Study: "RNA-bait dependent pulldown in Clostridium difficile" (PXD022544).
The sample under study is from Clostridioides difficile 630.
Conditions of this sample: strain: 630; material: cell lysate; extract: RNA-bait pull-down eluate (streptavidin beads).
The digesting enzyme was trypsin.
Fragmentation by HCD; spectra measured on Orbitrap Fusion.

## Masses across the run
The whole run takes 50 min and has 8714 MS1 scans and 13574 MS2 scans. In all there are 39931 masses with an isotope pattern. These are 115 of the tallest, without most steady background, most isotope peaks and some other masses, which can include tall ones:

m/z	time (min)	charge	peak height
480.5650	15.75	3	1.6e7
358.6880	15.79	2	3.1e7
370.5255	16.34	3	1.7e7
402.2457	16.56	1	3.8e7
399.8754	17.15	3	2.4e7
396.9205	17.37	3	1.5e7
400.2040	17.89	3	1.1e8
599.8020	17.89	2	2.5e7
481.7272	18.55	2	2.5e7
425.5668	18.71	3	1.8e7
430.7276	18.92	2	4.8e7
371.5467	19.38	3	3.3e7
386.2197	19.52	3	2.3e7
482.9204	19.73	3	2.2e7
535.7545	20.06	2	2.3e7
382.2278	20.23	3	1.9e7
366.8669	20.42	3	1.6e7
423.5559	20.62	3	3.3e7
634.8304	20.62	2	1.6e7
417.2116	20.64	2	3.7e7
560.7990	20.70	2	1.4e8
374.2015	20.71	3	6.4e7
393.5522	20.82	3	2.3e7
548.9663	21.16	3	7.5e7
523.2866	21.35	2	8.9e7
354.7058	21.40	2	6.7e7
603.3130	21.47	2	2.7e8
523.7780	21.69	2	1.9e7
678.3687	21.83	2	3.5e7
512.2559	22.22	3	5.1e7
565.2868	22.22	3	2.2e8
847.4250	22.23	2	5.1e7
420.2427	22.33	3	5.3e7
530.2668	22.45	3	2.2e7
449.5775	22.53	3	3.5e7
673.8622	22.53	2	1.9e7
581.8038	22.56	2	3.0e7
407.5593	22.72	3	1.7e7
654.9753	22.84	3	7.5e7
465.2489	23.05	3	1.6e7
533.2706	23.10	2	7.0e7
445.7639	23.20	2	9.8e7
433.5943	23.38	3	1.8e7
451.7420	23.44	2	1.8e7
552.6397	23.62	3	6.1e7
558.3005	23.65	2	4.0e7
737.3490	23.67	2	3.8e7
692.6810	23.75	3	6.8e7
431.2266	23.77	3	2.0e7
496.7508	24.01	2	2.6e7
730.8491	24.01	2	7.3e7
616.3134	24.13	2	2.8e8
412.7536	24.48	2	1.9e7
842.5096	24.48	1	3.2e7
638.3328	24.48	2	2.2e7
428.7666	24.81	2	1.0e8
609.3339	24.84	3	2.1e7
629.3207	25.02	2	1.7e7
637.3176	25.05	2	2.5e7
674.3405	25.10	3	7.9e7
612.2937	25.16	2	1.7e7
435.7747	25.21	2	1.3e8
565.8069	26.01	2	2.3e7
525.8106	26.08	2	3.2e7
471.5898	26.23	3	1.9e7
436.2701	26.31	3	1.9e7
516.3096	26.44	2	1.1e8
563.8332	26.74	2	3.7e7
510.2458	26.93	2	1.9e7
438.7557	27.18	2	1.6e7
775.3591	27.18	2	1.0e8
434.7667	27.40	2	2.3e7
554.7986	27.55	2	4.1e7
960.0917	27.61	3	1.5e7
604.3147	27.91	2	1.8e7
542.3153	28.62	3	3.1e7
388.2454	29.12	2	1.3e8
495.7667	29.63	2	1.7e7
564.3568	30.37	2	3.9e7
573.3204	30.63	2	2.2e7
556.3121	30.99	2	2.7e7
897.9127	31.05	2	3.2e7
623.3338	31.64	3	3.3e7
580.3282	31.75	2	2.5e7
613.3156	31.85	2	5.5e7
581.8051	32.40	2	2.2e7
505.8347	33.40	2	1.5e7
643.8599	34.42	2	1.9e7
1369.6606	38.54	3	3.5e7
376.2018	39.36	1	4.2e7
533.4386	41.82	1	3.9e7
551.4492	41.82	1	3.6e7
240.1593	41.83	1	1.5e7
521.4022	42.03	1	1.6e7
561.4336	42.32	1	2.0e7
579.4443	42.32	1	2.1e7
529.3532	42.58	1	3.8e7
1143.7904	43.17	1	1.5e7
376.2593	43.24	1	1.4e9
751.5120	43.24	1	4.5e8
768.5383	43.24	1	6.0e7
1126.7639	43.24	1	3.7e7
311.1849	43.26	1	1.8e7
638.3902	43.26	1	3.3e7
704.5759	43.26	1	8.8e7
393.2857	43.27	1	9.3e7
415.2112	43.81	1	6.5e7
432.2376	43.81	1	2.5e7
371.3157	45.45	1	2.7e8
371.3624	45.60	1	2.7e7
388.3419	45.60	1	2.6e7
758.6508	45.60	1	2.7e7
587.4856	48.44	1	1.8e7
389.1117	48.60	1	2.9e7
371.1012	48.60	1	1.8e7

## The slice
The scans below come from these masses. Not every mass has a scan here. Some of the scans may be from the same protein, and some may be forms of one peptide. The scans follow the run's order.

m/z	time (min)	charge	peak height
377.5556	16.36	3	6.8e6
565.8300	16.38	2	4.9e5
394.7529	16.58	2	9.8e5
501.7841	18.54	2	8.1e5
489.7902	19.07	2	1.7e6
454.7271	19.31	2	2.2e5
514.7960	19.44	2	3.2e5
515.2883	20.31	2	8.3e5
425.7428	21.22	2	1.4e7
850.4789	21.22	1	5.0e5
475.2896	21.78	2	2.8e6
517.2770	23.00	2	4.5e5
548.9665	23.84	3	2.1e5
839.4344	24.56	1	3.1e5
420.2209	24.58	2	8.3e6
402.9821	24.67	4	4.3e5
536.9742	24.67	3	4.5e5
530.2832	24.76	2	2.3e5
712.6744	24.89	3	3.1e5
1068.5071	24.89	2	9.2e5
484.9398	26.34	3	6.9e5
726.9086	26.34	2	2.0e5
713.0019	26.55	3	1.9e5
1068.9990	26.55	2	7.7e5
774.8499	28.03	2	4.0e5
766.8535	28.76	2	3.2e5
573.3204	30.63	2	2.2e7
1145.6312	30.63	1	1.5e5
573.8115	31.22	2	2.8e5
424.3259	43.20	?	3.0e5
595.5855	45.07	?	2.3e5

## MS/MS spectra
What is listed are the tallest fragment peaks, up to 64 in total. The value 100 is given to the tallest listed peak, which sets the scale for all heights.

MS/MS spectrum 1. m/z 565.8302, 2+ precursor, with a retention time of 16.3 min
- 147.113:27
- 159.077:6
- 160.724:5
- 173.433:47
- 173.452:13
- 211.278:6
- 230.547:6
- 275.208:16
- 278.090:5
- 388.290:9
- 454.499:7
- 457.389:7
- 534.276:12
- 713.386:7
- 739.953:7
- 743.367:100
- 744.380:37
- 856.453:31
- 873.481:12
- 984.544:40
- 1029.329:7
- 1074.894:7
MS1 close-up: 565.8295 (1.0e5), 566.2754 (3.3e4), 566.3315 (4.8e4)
Peak annotations: 743.367 (b7), 984.544 (b9), 856.453 (b8), 147.113 (y1), 275.208 (y2), 388.290 (y3), 159.077 (b2)
First choice: TGLAREDIKK
Confidence in the match: strong, 90%

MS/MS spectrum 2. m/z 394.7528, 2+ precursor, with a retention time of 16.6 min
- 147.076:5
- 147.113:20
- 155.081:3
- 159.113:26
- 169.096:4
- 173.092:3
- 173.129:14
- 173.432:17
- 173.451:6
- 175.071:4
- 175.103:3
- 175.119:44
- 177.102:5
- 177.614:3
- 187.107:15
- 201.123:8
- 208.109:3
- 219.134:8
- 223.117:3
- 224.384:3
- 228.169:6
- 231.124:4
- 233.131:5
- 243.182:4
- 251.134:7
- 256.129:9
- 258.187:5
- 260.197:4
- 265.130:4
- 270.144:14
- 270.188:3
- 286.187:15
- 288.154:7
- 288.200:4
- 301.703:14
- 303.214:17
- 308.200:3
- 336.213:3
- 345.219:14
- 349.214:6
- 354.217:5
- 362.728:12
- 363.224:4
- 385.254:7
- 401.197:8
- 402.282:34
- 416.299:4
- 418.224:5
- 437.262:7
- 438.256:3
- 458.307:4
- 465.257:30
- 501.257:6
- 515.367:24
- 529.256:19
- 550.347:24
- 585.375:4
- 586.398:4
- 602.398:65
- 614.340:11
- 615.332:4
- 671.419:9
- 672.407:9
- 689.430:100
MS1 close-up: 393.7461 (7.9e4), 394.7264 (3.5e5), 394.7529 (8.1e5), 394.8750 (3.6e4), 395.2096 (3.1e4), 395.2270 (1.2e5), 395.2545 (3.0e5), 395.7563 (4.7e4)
Peak annotations: 689.430 (y6), 602.398 (y5), 175.119 (y1), 402.282 (y3), 159.113 (a2), 515.367 (y4), 303.214 (y2), 187.107 (b2), 286.187 (y2-NH3), 345.219 (y6²⁺), 301.703 (y5²⁺), 173.129 (internal SL-CO), 270.144 (internal SSL-H2O), 672.407 (y6-NH3), 671.419 (y6-H2O), 256.129 (b3-H2O), 201.123 (internal SL), 288.154 (internal SSL), 385.254 (y3-NH3), 228.169 (internal VK), 258.187 (y4²⁺), 147.076 (internal SS-CO), 585.375 (y5-NH3), 169.096 (b2-H2O), 175.071 (internal SS), 336.213 (y6-H2O²⁺)
First choice: VSSLVKR
Confidence in the match: very strong, 99%

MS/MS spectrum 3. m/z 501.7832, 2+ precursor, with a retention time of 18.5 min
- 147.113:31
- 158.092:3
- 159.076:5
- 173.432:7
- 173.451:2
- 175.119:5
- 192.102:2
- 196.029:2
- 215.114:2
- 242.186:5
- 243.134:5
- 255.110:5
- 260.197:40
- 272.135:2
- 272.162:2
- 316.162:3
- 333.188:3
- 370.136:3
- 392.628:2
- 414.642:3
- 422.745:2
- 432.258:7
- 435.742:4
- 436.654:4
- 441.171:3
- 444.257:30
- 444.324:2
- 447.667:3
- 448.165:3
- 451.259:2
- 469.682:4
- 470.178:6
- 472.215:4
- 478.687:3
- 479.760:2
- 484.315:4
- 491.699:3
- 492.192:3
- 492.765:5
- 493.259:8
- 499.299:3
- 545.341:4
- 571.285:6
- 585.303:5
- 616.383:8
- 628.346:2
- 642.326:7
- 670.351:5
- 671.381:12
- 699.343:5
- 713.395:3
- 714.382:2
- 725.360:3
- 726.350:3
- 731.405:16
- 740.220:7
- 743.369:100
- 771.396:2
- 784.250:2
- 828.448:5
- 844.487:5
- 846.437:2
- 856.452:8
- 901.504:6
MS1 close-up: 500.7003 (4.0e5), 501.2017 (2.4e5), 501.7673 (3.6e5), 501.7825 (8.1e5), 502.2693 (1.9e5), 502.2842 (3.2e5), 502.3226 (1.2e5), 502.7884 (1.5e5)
Against scan 1, the neutral mass is about 128.09 Da lighter. The peaks in common include scan 1's b2, b7, b8 and y1. Shifted by that mass: that scan's y3 to 260.197 (y2 here).
Peak annotations: 743.369 (b7), 260.197 (y2), 147.113 (y1), 731.405 (y6), 856.452 (b8), 901.504 (y8), 159.076 (b2), 242.186 (y2-H2O), 844.487 (y7), 472.215 (internal ARED), 713.395 (y6-H2O), 725.360 (b7-H2O), 499.299 (b5), 451.259 (y8²⁺), 628.346 (b6), 714.382 (y6-NH3), 272.162 (b3), 422.745 (y7²⁺)
First choice: TGLAREDIK
Confidence in the match: very strong, 99%

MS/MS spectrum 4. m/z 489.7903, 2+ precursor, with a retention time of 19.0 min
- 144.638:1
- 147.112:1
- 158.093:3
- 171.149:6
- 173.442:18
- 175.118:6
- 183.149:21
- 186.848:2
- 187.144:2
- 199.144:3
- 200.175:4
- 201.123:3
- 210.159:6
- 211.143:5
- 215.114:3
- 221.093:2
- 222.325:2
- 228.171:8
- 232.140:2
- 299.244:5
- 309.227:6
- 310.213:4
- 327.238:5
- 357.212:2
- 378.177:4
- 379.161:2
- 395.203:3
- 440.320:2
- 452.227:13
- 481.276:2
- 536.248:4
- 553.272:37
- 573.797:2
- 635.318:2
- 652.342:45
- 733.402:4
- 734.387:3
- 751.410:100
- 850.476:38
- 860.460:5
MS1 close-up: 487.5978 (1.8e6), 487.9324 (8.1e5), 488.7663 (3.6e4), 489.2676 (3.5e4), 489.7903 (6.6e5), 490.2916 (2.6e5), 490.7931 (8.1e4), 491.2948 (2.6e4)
Peak annotations: 751.410 (y7), 652.342 (y6), 850.476 (y8), 553.272 (y5), 452.227 (y4), 228.171 (b2), 175.118 (y1), 171.149 (internal VV-CO), 210.159 (b2-H2O), 309.227 (b3-H2O), 211.143 (b2-NH3), 327.238 (b3), 299.244 (a3), 200.175 (a2), 536.248 (y5-NH3), 378.177 (y3-NH3), 310.213 (b3-NH3), 733.402 (y7-H2O), 734.387 (y7-NH3), 201.123 (internal VT), 215.114 (y2-NH3), 199.144 (internal VV), 395.203 (y3), 158.093 (y1-NH3), 635.318 (y6-NH3), 481.276 (p-NH3²⁺), 357.212 (internal VVTG), 379.161 (internal TGYG), 232.140 (y2), 221.093 (internal GY)
First choice: KVVVTGYGR
Confidence in the match: very strong, 99%

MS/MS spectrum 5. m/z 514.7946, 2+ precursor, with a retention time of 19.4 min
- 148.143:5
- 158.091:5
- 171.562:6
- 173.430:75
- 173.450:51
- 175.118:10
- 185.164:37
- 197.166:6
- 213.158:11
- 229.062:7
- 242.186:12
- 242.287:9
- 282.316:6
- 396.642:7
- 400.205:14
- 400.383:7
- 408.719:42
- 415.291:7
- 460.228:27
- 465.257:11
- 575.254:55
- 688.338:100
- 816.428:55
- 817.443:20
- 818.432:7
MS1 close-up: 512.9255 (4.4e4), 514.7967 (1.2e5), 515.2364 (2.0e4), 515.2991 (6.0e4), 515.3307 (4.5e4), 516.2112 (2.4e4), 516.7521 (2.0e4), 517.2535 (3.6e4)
Peak annotations: 688.338 (y6), 575.254 (y5), 816.428 (y7), 408.719 (y7²⁺), 185.164 (a2), 460.228 (y4), 400.205 (y7-NH3²⁺), 242.186 (internal LK), 465.257 (y8²⁺), 213.158 (b2), 175.118 (y1), 158.091 (y1-NH3)
First choice: VLKLDNNGR
Confidence in the match: very strong, 99%

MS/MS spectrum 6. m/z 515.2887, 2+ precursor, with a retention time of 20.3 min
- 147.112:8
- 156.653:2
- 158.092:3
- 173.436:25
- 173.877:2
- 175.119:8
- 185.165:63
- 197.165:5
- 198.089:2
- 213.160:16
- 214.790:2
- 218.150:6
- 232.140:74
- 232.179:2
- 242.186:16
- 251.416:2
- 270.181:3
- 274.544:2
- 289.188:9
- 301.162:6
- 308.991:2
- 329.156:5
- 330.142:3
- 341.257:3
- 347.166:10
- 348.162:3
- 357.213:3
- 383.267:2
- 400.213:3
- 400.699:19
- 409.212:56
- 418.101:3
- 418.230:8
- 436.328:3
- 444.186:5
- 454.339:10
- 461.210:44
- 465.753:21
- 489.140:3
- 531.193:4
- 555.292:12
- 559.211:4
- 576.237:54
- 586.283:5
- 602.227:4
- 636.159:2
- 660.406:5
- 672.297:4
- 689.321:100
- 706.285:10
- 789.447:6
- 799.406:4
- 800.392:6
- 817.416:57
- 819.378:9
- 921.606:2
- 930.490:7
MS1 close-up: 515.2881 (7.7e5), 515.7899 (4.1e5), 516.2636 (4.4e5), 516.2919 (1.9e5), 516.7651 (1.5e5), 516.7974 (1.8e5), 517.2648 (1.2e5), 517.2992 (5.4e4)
Relative to scan 5, the neutral mass is about 0.99 Da heavier. The peaks in common include that scan's b2 and y1. Moved by the same mass, divided by the ion's charge: that scan's y4 to 461.210, y5 to 576.237, y6 to 689.321, y7 to 817.416, y7²⁺ to 409.212.
Peak annotations: 689.321 (y6), 232.140 (y2), 185.165 (a2), 817.416 (y7), 409.212 (y7²⁺), 576.237 (y5), 461.210 (y4), 465.753 (y8²⁺), 400.699 (y7-NH3²⁺), 213.160 (b2), 242.186 (internal LK), 347.166 (y3), 454.339 (b4), 175.119 (y1), 800.392 (y7-NH3), 329.156 (y3-H2O), 444.186 (y4-NH3), 672.297 (y6-NH3), 799.406 (y7-H2O), 559.211 (y5-NH3), 436.328 (b4-H2O), 158.092 (y1-NH3), 357.213 (internal KLD), 341.257 (b3), 330.142 (y3-NH3)
First choice: VLKLDNN(deam)GR
Confidence in the match: very strong, 99%

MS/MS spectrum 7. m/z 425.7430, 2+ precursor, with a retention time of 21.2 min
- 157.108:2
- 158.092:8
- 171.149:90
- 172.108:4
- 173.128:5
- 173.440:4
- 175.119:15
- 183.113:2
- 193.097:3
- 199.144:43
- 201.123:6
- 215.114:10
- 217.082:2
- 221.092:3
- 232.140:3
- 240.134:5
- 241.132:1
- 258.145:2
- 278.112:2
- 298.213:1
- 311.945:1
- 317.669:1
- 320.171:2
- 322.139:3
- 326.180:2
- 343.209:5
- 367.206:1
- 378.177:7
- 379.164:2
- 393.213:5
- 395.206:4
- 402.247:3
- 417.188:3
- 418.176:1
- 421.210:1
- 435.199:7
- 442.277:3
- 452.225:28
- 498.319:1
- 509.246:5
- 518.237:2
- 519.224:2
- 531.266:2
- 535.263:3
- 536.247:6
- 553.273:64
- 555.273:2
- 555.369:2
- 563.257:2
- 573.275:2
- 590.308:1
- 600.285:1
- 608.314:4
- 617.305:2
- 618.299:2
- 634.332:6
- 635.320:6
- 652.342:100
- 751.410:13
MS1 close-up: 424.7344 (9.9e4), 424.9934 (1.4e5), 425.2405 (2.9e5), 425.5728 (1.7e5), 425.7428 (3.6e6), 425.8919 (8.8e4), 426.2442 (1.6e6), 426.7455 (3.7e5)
Compared with scan 4, this peptide measures about 128.09 Da lighter. Shared peaks include scan 4's y1, y2, y3, y4, y5, y6 and y7. Shifted by that mass: scan 4's b3 to 199.144 (b2 here).
Peak annotations: 652.342 (y6), 171.149 (a2), 553.273 (y5), 199.144 (b2), 452.225 (y4), 175.119 (y1), 751.410 (y7), 215.114 (y2-NH3), 158.092 (y1-NH3), 378.177 (y3-NH3), 435.199 (y4-NH3), 634.332 (y6-H2O), 635.320 (y6-NH3), 536.247 (y5-NH3), 201.123 (internal VT), 240.134 (internal VTG-H2O), 173.128 (internal VT-CO), 395.206 (y3), 535.263 (y5-H2O), 232.140 (y2), 193.097 (internal GY-CO), 322.139 (internal TGY), 221.092 (internal GY), 379.164 (internal TGYG), 278.112 (internal GYG), 183.113 (internal VT-H2O), 258.145 (internal VTG), 157.108 (y1-H2O), 317.669 (y6-H2O²⁺), 367.206 (y7-H2O²⁺), 421.210 (internal VTGY), 298.213 (b3)
First choice: VVVTGYGR
Confidence in the match: very strong, 99%

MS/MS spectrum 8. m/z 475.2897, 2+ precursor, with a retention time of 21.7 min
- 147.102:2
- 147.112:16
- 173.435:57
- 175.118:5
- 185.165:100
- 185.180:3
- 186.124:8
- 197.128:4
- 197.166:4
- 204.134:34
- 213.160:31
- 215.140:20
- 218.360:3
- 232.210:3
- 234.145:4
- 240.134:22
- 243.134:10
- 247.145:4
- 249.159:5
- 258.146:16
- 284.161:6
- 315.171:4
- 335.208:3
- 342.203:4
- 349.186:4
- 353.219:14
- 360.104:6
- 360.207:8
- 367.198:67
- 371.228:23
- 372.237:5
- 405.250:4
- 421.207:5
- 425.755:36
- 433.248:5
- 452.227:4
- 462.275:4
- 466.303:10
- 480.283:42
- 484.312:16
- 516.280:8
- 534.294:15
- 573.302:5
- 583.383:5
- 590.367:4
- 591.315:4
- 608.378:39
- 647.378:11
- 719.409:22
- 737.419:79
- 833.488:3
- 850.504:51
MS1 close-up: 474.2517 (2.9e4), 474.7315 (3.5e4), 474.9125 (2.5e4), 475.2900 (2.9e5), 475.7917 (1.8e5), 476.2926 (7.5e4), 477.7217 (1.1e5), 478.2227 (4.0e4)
Peak annotations: 185.165 (a2), 737.419 (y6), 367.198 (y3), 850.504 (y7), 480.283 (y4), 608.378 (y5), 425.755 (y7²⁺), 204.134 (y2), 213.160 (b2), 371.228 (internal LEK), 719.409 (y6-H2O), 240.134 (internal EK-H2O), 215.140 (internal LE-CO), 484.312 (internal LEKL), 147.112 (y1), 258.146 (internal EK), 534.294 (internal EKLY), 353.219 (internal LEK-H2O), 243.134 (internal LE), 186.124 (y2-H2O), 360.207 (y6-H2O²⁺), 583.383 (b5), 349.186 (y3-H2O), 342.203 (b3), 405.250 (internal KLY)
First choice: VLEKLYGK
Confidence in the match: very strong, 99%

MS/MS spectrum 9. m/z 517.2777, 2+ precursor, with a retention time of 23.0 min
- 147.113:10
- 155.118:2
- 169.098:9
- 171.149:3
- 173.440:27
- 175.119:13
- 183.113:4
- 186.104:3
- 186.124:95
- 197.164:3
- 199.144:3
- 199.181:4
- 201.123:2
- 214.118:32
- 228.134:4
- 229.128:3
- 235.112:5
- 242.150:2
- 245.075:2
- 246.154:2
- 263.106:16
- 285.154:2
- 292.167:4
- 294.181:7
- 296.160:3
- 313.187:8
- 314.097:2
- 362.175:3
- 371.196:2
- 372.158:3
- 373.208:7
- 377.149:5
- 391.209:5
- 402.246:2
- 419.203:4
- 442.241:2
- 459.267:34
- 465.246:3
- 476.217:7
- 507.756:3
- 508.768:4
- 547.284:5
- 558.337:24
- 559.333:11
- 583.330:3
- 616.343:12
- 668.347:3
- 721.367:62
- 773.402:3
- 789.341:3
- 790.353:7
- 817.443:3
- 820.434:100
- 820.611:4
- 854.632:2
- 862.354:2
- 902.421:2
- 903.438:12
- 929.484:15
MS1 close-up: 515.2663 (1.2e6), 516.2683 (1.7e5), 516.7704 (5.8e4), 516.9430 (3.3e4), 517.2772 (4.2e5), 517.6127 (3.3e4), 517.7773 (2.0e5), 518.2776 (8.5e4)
Peak annotations: 820.434 (y8), 186.124 (a2), 721.367 (y7), 459.267 (y5), 214.118 (b2), 558.337 (y6), 263.106 (internal VM(diox)), 175.119 (y1), 313.187 (b3), 476.217 (b4), 235.112 (internal VM(diox)-CO), 377.149 (internal M(diox)VGG), 228.134 (internal GVA), 508.768 (p-NH3²⁺), 199.144 (internal VV), 296.160 (b3-NH3), 229.128 (y2-NH3), 171.149 (internal VV-CO), 362.175 (internal VVM(diox)), 402.246 (y4), 246.154 (y2), 285.154 (internal GGVA), 442.241 (y5-NH3)
First choice: NVVM(diox)VGGVAR
Confidence in the match: strong, 90%

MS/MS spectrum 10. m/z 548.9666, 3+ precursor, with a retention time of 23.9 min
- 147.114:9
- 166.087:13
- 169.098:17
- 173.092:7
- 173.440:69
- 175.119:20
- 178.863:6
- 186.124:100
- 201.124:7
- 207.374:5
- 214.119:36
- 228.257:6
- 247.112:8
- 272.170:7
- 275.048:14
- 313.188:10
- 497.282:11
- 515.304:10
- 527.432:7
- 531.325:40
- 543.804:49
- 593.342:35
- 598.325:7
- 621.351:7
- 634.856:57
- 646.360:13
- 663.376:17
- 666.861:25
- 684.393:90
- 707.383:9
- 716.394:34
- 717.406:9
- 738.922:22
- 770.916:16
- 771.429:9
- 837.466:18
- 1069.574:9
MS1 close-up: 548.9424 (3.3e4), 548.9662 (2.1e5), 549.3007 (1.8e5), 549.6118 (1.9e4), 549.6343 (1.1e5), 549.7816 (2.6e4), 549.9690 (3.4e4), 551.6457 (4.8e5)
Relative to scan 9, this peptide measures about 611.34 Da heavier. Shared peaks include that scan's b2, b3 and y1.
Peak annotations: 186.124 (a2), 684.393 (y14-CH4SO²⁺), 634.856 (y13-CH4SO²⁺), 543.804 (y11²⁺), 531.325 (y5), 214.119 (b2), 593.342 (y12²⁺), 716.394 (y14²⁺), 666.861 (y13²⁺), 175.119 (y1), 646.360 (y6), 313.188 (b3), 515.304 (y10²⁺), 1069.574 (y11-NH3), 707.383 (y14-H2O²⁺), 247.112 (internal VM(ox))
First choice: NVVM(ox)VGGVARN(deam)SGIVR
Confidence in the match: very strong, 98%

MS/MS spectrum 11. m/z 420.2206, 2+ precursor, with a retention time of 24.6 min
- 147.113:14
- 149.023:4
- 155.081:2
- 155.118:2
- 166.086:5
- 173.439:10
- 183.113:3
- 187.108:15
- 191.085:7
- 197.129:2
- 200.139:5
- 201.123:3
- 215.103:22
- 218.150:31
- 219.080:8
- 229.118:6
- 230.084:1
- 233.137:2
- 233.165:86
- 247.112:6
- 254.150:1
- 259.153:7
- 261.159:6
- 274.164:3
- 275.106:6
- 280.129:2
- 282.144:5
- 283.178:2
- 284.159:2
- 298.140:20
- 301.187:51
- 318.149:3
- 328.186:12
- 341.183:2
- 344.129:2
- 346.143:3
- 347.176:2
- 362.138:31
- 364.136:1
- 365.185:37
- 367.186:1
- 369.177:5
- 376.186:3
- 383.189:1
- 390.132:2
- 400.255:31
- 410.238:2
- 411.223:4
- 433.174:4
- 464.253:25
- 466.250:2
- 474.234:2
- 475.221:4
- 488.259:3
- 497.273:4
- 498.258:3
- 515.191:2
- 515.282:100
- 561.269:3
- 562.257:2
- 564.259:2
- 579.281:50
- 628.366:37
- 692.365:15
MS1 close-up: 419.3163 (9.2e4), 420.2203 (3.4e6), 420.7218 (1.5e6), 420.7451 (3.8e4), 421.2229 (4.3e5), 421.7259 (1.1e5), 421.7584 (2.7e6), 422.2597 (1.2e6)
Peak annotations: 515.282 (y5-CH4SO), 233.165 (a2), 301.187 (y3-CH4SO), 579.281 (y5), 365.185 (y3), 628.366 (y6-CH4SO), 400.255 (y4-CH4SO), 362.138 (internal DVM(ox)), 218.150 (y2), 464.253 (y4), 692.365 (y6), 147.113 (y1), 328.186 (internal LDV), 261.159 (b2), 200.139 (y2-H2O), 433.174 (internal DVM(ox)A), 475.221 (internal LDVM(ox)), 318.149 (internal VM(ox)A), 376.186 (b3), 201.123 (y2-NH3), 561.269 (y5-H2O), 347.176 (y3-H2O), 562.257 (y5-NH3)
First choice: FLDVM(ox)AK
Confidence in the match: very strong, 99%

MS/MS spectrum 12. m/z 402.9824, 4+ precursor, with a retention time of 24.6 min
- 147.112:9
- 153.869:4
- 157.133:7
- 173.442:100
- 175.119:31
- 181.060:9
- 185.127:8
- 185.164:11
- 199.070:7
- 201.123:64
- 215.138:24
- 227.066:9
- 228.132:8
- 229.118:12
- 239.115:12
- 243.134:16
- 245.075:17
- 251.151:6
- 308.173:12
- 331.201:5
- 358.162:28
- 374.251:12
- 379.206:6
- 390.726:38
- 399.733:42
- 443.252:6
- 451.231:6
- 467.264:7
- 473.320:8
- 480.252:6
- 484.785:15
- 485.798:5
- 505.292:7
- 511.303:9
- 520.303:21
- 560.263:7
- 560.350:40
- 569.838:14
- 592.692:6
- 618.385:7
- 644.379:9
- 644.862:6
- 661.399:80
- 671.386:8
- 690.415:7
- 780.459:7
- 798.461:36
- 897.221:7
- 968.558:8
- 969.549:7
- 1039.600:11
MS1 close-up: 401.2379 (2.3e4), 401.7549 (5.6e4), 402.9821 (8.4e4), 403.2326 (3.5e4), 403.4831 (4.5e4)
Peak annotations: 661.399 (y6), 201.123 (internal DI-CO), 399.733 (y7²⁺), 560.350 (y5), 390.726 (y7-H2O²⁺), 798.461 (y7), 175.119 (y1), 358.162 (b3), 215.138 (a2), 520.303 (y10²⁺), 245.075 (internal ED), 243.134 (b2), 484.785 (y9²⁺), 569.838 (y11²⁺), 308.173 (internal GIH), 229.118 (internal DI), 374.251 (y3), 239.115 (internal HT), 1039.600 (y10), 227.066 (internal ED-H2O), 644.379 (y6-NH3), 511.303 (y10-H2O²⁺), 228.132 (internal VAG), 968.558 (y9), 473.320 (y4), 379.206 (internal AGIH), 251.151 (internal IH), 331.201 (y6²⁺)
First choice: IEDIVAGIHTSVAKR
Confidence in the match: very strong, 99%

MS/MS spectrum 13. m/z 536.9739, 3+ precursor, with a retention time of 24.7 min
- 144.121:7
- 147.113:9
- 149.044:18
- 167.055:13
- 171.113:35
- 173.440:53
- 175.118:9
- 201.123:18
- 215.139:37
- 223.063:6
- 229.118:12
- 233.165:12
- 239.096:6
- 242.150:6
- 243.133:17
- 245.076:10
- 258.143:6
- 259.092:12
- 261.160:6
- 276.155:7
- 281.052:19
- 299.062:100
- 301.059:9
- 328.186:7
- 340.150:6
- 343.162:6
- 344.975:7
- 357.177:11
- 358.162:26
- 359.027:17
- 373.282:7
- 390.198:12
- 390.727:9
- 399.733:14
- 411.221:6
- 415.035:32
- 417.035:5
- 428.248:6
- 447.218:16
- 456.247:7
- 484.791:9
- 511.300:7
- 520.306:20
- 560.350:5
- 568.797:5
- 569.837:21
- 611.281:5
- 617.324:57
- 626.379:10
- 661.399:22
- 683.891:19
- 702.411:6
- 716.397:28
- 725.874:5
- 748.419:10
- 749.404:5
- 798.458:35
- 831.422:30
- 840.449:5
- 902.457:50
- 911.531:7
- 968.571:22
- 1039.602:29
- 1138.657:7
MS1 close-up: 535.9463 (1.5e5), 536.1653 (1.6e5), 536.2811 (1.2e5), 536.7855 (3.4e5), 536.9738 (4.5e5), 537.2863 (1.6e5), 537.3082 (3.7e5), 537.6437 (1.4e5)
The same neutral mass as scan 12, at another charge and at about the same time. Shared peaks include that scan's y6, y7, y7²⁺, y9, y9²⁺, y10, y10²⁺ and y11²⁺.
Peak annotations: 215.139 (a2), 798.458 (y7), 1039.602 (y10), 358.162 (b3), 968.571 (y9), 661.399 (y6), 569.837 (y11²⁺), 520.306 (y10²⁺), 683.891 (y13²⁺), 243.133 (b2), 399.733 (y7²⁺), 748.419 (y14²⁺), 626.379 (y12²⁺), 175.118 (y1), 390.727 (y7-H2O²⁺), 484.791 (y9²⁺), 1138.657 (y11), 328.186 (internal DIV), 511.300 (y10-H2O²⁺), 911.531 (y8), 258.143 (internal SVA), 242.150 (internal AGI), 340.150 (b3-H2O), 560.350 (y5), 568.797 (b11²⁺)
First choice: IEDIVAGIHTSVAKR
Confidence in the match: very strong, 99%

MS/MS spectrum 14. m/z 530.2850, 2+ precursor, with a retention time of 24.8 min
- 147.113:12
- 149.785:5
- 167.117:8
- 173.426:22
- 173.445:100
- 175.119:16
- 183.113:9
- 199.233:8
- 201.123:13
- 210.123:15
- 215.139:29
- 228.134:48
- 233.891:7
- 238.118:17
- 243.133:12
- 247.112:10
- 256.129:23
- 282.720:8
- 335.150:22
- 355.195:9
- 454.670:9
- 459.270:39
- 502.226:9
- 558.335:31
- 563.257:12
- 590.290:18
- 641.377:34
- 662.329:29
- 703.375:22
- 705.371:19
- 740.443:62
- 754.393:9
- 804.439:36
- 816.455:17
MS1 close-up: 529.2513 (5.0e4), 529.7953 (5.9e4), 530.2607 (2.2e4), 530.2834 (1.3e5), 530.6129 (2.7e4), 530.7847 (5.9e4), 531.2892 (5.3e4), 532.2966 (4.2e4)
Against scan 9, the neutral mass is about 26.01 Da heavier. The peaks in common include that scan's y1, y5 and y6.
Peak annotations: 740.443 (y8-CH4SO), 228.134 (a2), 459.270 (y5), 804.439 (y8), 641.377 (y7-CH4SO), 558.335 (y6), 256.129 (b2), 705.371 (y7), 238.118 (b2-H2O), 175.119 (y1), 355.195 (b3)
First choice: (ac)-NVVM(ox)VGGVAR
Confidence in the match: moderate, 80%
Other candidates: none of these - very weak, 20%

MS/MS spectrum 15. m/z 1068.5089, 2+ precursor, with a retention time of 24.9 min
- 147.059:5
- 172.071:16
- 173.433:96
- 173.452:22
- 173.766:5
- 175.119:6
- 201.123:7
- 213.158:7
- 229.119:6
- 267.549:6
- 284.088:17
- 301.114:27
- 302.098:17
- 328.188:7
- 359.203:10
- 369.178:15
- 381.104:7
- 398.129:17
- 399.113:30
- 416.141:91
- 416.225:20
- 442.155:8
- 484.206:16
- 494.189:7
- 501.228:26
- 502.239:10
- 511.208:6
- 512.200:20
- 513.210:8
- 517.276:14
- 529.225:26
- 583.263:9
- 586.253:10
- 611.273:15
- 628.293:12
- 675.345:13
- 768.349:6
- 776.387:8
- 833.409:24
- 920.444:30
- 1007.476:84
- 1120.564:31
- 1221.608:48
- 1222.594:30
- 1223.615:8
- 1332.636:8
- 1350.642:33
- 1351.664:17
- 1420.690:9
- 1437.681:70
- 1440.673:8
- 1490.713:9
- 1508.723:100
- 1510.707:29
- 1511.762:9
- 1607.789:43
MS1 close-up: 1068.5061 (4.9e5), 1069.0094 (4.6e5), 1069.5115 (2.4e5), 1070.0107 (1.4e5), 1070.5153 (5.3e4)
Peak annotations: 1508.723 (y16), 416.141 (b4), 1007.476 (y11), 1437.681 (y15), 1221.608 (y13), 1607.789 (y17), 1350.642 (y14), 1120.564 (y12), 920.444 (y10), 399.113 (b4-NH3), 301.114 (b3), 529.225 (b5), 501.228 (a5), 833.409 (y9), 416.225 (y4), 512.200 (b5-NH3), 398.129 (b4-H2O), 302.098 (internal GED), 284.088 (b3-NH3), 172.071 (b2), 611.273 (b6-NH3), 517.276 (y5), 675.345 (y7), 628.293 (b6), 359.203 (y3), 1490.713 (y16-H2O), 776.387 (y8), 1332.636 (y14-H2O), 201.123 (internal IS), 328.188 (internal DIV), 213.158 (internal IV), 768.349 (b8-H2O), 175.119 (y1), 229.119 (internal DI)
First choice: NGEDIVASETISSGTGTTGPSR
Confidence in the match: very strong, 99%

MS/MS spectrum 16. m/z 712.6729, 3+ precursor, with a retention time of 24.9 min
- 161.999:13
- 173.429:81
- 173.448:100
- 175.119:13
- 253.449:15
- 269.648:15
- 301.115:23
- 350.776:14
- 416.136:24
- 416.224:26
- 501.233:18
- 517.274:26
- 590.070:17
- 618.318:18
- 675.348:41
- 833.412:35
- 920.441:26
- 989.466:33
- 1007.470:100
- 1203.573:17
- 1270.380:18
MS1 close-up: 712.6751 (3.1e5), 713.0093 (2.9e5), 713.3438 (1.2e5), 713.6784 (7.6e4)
The same neutral mass as scan 15, at another charge and at about the same time. The peaks in common include scan 15's b4, y1, y4, y5, y7, y9, y10 and y11.
Peak annotations: 1007.470 (y11), 675.348 (y7), 833.412 (y9), 989.466 (y11-H2O), 920.441 (y10), 517.274 (y5), 416.224 (y4), 416.136 (b4), 301.115 (b3), 618.318 (y6), 1203.573 (y13-H2O), 175.119 (y1)
First choice: NGEDIVASETISSGTGTTGPSR
Confidence in the match: strong, 90%

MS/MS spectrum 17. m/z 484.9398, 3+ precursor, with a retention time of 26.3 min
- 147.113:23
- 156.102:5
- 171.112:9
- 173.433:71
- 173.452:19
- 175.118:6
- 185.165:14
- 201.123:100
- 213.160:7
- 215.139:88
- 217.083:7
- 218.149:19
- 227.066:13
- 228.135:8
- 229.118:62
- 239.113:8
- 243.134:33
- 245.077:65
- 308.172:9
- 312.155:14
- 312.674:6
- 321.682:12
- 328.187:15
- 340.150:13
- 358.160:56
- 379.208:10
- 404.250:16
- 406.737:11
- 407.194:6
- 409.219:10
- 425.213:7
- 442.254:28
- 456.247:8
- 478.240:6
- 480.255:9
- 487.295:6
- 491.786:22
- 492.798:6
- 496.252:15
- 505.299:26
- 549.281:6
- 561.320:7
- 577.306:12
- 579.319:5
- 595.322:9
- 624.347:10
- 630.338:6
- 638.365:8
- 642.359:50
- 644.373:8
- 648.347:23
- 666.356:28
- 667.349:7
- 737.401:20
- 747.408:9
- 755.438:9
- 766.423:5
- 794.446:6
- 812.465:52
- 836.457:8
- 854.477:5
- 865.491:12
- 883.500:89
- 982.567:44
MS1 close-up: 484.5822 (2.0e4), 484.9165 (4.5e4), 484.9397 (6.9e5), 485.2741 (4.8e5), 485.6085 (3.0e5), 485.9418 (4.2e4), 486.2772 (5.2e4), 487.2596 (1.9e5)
Against scan 13, the neutral mass is about 156.10 Da lighter. The peaks in common include that scan's b2 and b3. Moved by the same mass, divided by the ion's charge: scan 13's y5 to 404.250 (y4 here), y6 to 505.299 (y5 here), y7 to 642.359 (y6 here), y7²⁺ to 321.682 (y6²⁺ here), y8 to 755.438 (y7 here).
Peak annotations: 201.123 (y2-NH3), 883.500 (y9), 215.139 (a2), 245.077 (internal ED), 229.118 (internal DI), 358.160 (b3), 812.465 (y8), 642.359 (y6), 982.567 (y10), 243.134 (b2), 442.254 (y9²⁺), 505.299 (y5), 147.113 (y1), 491.786 (y10²⁺), 218.149 (y2), 404.250 (y4), 328.187 (internal DIV), 185.165 (internal IV-CO), 227.066 (internal ED-H2O), 340.150 (b3-H2O), 321.682 (y6²⁺), 865.491 (y9-H2O), 406.737 (y8²⁺), 624.347 (y6-H2O), 409.219 (internal GIHT), 379.208 (internal AGIH), 171.112 (internal VA), 755.438 (y7), 308.172 (internal GIH), 228.135 (internal VAG), 239.113 (internal HT), 425.213 (internal HTSV), 217.083 (internal ED-CO), 213.160 (internal IV), 312.674 (y6-H2O²⁺), 794.446 (y8-H2O)
First choice: IEDIVAGIHTSVAK
Confidence in the match: very strong, 99%

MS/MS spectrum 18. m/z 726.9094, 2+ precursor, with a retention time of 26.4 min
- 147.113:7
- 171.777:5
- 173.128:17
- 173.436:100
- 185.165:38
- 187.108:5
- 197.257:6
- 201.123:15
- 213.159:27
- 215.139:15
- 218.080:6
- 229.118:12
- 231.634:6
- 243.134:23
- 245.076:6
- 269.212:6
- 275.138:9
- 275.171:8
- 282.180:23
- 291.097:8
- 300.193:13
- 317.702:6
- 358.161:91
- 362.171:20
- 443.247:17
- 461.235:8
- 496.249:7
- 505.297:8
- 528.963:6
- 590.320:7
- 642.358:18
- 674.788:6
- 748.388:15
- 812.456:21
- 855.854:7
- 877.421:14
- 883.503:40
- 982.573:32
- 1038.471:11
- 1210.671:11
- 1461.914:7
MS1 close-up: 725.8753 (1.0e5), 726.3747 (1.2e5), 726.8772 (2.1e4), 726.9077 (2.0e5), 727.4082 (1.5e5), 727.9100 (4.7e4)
The same neutral mass as scan 17, in a different charge state and at about the same time. Recurring here: scan 17's b2, b3, y1, y5, y6, y8, y9 and y10.
Peak annotations: 358.161 (b3), 883.503 (y9), 185.165 (internal IV-CO), 982.573 (y10), 213.159 (internal IV), 243.134 (b2), 812.456 (y8), 642.358 (y6), 215.139 (a2), 201.123 (y2-NH3), 300.193 (y3-NH3), 229.118 (internal DI), 1210.671 (y12), 505.297 (y5), 147.113 (y1), 245.076 (internal ED), 187.108 (internal SV)
First choice: IEDIVAGIHTSVAK
Confidence in the match: very strong, 99%

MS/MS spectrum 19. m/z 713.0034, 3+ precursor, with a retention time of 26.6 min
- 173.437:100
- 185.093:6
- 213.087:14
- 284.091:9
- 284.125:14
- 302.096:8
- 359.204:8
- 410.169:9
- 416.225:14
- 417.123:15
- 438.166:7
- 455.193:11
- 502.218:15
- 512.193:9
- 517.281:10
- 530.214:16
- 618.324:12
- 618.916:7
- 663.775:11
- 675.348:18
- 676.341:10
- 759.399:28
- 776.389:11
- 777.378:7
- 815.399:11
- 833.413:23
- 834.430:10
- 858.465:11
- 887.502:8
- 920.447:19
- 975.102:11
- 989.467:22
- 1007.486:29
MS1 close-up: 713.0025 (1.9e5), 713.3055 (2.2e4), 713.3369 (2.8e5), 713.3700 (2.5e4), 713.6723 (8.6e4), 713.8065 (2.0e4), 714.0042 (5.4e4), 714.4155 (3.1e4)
Against scan 15, the neutral mass is about 0.99 Da heavier. Shared peaks include that scan's y3, y4, y5, y7, y8, y9, y10 and y11. Moved by the same mass: scan 15's b3 to 302.096, b4 to 417.123, b5 to 530.214.
Peak annotations: 1007.486 (y11), 833.413 (y9), 989.467 (y11-H2O), 920.447 (y10), 675.348 (y7), 530.214 (b5), 502.218 (a5), 417.123 (b4), 416.225 (y4), 618.324 (y6), 776.389 (y8), 815.399 (y9-H2O), 517.281 (y5), 512.193 (b5-H2O), 284.091 (b3-H2O), 359.204 (y3), 302.096 (b3), 185.093 (internal PS)
First choice: N(deam)GEDIVASETISSGTGTTGPSR
Confidence in the match: very strong, 98%

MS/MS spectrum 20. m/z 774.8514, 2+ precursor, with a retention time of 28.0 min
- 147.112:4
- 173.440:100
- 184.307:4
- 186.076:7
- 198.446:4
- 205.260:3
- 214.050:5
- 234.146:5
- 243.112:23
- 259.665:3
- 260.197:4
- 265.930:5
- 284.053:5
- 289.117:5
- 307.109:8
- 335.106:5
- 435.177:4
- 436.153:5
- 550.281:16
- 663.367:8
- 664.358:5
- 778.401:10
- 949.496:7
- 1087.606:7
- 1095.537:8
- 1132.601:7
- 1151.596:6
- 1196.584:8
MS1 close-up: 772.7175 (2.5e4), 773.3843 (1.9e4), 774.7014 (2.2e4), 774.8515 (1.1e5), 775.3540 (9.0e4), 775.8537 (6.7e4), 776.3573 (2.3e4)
Peak annotations: 550.281 (y6), 778.401 (y8), 663.367 (y7), 1196.584 (y12), 1095.537 (y11), 289.117 (b2-CH4SO), 436.153 (b3-H2O), 335.106 (b2-H2O), 234.146 (y2), 147.112 (y1)
First choice: (ac)-M(ox)YTM(ox)GLDIGSTASK
Confidence in the match: very strong, 99%

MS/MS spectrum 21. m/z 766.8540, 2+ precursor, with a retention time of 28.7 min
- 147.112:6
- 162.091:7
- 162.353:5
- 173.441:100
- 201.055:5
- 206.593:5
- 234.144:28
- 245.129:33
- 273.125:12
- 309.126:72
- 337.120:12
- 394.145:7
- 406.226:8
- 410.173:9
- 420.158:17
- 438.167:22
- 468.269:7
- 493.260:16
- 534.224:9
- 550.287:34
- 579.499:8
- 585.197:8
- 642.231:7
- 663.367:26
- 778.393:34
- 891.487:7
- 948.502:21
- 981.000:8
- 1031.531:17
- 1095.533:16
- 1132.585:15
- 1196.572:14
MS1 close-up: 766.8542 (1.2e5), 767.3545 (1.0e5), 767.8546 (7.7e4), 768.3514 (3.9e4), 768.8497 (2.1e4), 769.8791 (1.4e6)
Against scan 20, this peptide measures about 15.99 Da lighter. The peaks in common include scan 20's y1, y2, y6, y7, y8, y11 and y12.
Peak annotations: 309.126 (a2), 778.393 (y8), 550.287 (y6), 234.144 (y2), 663.367 (y7), 438.167 (b3), 948.502 (y10), 1031.531 (y11-CH4SO), 420.158 (b3-H2O), 493.260 (y5), 1095.533 (y11), 1132.585 (y12-CH4SO), 1196.572 (y12), 337.120 (b2), 410.173 (a3), 585.197 (b4), 406.226 (y4), 891.487 (y9), 642.231 (b5), 147.112 (y1)
First choice: (ac)-MYTM(ox)GLDIGSTASK
Confidence in the match: very strong, 99%

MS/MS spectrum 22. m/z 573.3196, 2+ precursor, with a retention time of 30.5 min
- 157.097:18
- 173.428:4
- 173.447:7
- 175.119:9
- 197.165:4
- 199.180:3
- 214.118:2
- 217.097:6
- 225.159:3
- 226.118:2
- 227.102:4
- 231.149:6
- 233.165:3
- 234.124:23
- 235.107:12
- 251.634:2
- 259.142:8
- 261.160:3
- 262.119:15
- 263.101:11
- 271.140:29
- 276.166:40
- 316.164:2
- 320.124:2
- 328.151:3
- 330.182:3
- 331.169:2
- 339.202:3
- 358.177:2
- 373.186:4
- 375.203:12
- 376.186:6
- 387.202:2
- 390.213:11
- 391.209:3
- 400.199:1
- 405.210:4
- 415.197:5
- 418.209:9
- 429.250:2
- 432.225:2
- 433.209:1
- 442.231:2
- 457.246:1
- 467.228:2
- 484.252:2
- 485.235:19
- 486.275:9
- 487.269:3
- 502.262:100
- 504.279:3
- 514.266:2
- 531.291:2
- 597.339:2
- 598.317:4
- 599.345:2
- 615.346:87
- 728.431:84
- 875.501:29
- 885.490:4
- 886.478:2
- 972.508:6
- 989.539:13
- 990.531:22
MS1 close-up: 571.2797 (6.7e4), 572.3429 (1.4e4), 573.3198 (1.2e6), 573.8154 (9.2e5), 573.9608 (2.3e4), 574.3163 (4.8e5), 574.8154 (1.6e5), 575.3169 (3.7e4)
Peak annotations: 502.262 (y4), 615.346 (y5), 728.431 (y6), 276.166 (y2), 271.140 (b3), 875.501 (y7), 234.124 (internal NF-CO), 485.235 (y4-NH3), 157.097 (b2), 262.119 (internal NF), 989.539 (y8), 375.203 (internal NFI), 390.213 (a4), 418.209 (b4), 175.119 (y1), 259.142 (y2-NH3), 972.508 (y8-NH3), 598.317 (y5-NH3), 227.102 (internal PE), 405.210 (y3), 233.165 (internal FI-CO), 328.151 (internal PET), 261.160 (internal FI), 514.266 (b5-NH3), 531.291 (b5), 214.118 (internal VN), 597.339 (y5-H2O), 429.250 (y7-H2O²⁺), 387.202 (y3-H2O), 484.252 (y4-H2O), 400.199 (b4-H2O)
First choice: GVNFIIPETR
Confidence in the match: very strong, 99%

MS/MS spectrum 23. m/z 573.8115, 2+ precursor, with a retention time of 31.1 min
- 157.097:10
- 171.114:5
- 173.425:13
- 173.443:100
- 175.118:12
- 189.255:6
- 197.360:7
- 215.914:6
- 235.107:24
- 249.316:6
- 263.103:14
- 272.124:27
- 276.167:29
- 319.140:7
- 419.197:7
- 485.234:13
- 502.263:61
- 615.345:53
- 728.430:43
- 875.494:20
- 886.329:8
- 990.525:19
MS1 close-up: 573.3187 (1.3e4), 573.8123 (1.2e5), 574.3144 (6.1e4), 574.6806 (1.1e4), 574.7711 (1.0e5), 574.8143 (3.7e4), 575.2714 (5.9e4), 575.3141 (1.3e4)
Against scan 22, the neutral mass is about 0.98 Da heavier. Recurring here: scan 22's b2, y1, y2, y4, y5, y6 and y7. Moved by the same mass: scan 22's b3 to 272.124, b4 to 419.197, y8 to 990.525.
Peak annotations: 502.263 (y4), 615.345 (y5), 728.430 (y6), 276.167 (y2), 272.124 (b3), 235.107 (internal N(deam)F-CO), 875.494 (y7), 990.525 (y8), 263.103 (internal N(deam)F), 485.234 (y4-NH3), 175.118 (y1), 157.097 (b2), 419.197 (b4)
First choice: GVN(deam)FIIPETR
Confidence in the match: very strong, 99%

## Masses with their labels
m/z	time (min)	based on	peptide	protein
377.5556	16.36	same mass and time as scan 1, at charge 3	TGLAREDIKK	hadI
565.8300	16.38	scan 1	TGLAREDIKK	hadI
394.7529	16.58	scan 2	VSSLVKR	hadI
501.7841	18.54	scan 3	TGLAREDIK	hadI
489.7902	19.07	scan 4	KVVVTGYGR	hadI
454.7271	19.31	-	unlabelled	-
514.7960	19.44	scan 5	VLKLDNNGR	hadI
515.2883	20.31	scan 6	VLKLDNN(deam)GR	hadI
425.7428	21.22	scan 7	VVVTGYGR	hadI
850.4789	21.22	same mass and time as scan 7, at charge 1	VVVTGYGR	hadI
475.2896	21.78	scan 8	VLEKLYGK	hadI
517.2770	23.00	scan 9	NVVM(diox)VGGVAR	hadI
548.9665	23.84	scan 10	NVVM(ox)VGGVARN(deam)SGIVR	hadI
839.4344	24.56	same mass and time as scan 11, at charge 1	FLDVM(ox)AK	hadI
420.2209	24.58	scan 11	FLDVM(ox)AK	hadI
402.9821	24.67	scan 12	IEDIVAGIHTSVAKR	hadI
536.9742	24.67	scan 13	IEDIVAGIHTSVAKR	hadI
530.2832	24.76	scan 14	(ac)-NVVM(ox)VGGVAR (uncertain)	hadI, if the peptide is right
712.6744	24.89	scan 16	NGEDIVASETISSGTGTTGPSR	hadI
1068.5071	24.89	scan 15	NGEDIVASETISSGTGTTGPSR	hadI
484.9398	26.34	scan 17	IEDIVAGIHTSVAK	hadI
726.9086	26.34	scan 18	IEDIVAGIHTSVAK	hadI
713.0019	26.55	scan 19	N(deam)GEDIVASETISSGTGTTGPSR	hadI
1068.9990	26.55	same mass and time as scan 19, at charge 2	N(deam)GEDIVASETISSGTGTTGPSR	hadI
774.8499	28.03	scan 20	(ac)-M(ox)YTM(ox)GLDIGSTASK	hadI
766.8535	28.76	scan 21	(ac)-MYTM(ox)GLDIGSTASK	hadI
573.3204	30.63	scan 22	GVNFIIPETR	hadI
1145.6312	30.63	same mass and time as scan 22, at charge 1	GVNFIIPETR	hadI
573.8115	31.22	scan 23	GVN(deam)FIIPETR	hadI
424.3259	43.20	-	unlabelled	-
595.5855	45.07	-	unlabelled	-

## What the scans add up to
- Scans 1, 2, 3, 4, 5, 6, 7, 8, 9, 10, 11, 12, 13, 15, 16, 17, 18, 19, 20, 21, 22 and 23: 15 peptides of 2-hydroxyisocaproyl-CoA dehydratase activator (hadI, Q5U925). These scans cover residues 1-14, 20-67, 86-95, 107-115, 132-138, 182-203 and 209-224 of its 266 residues. Scan 14 may belong here too.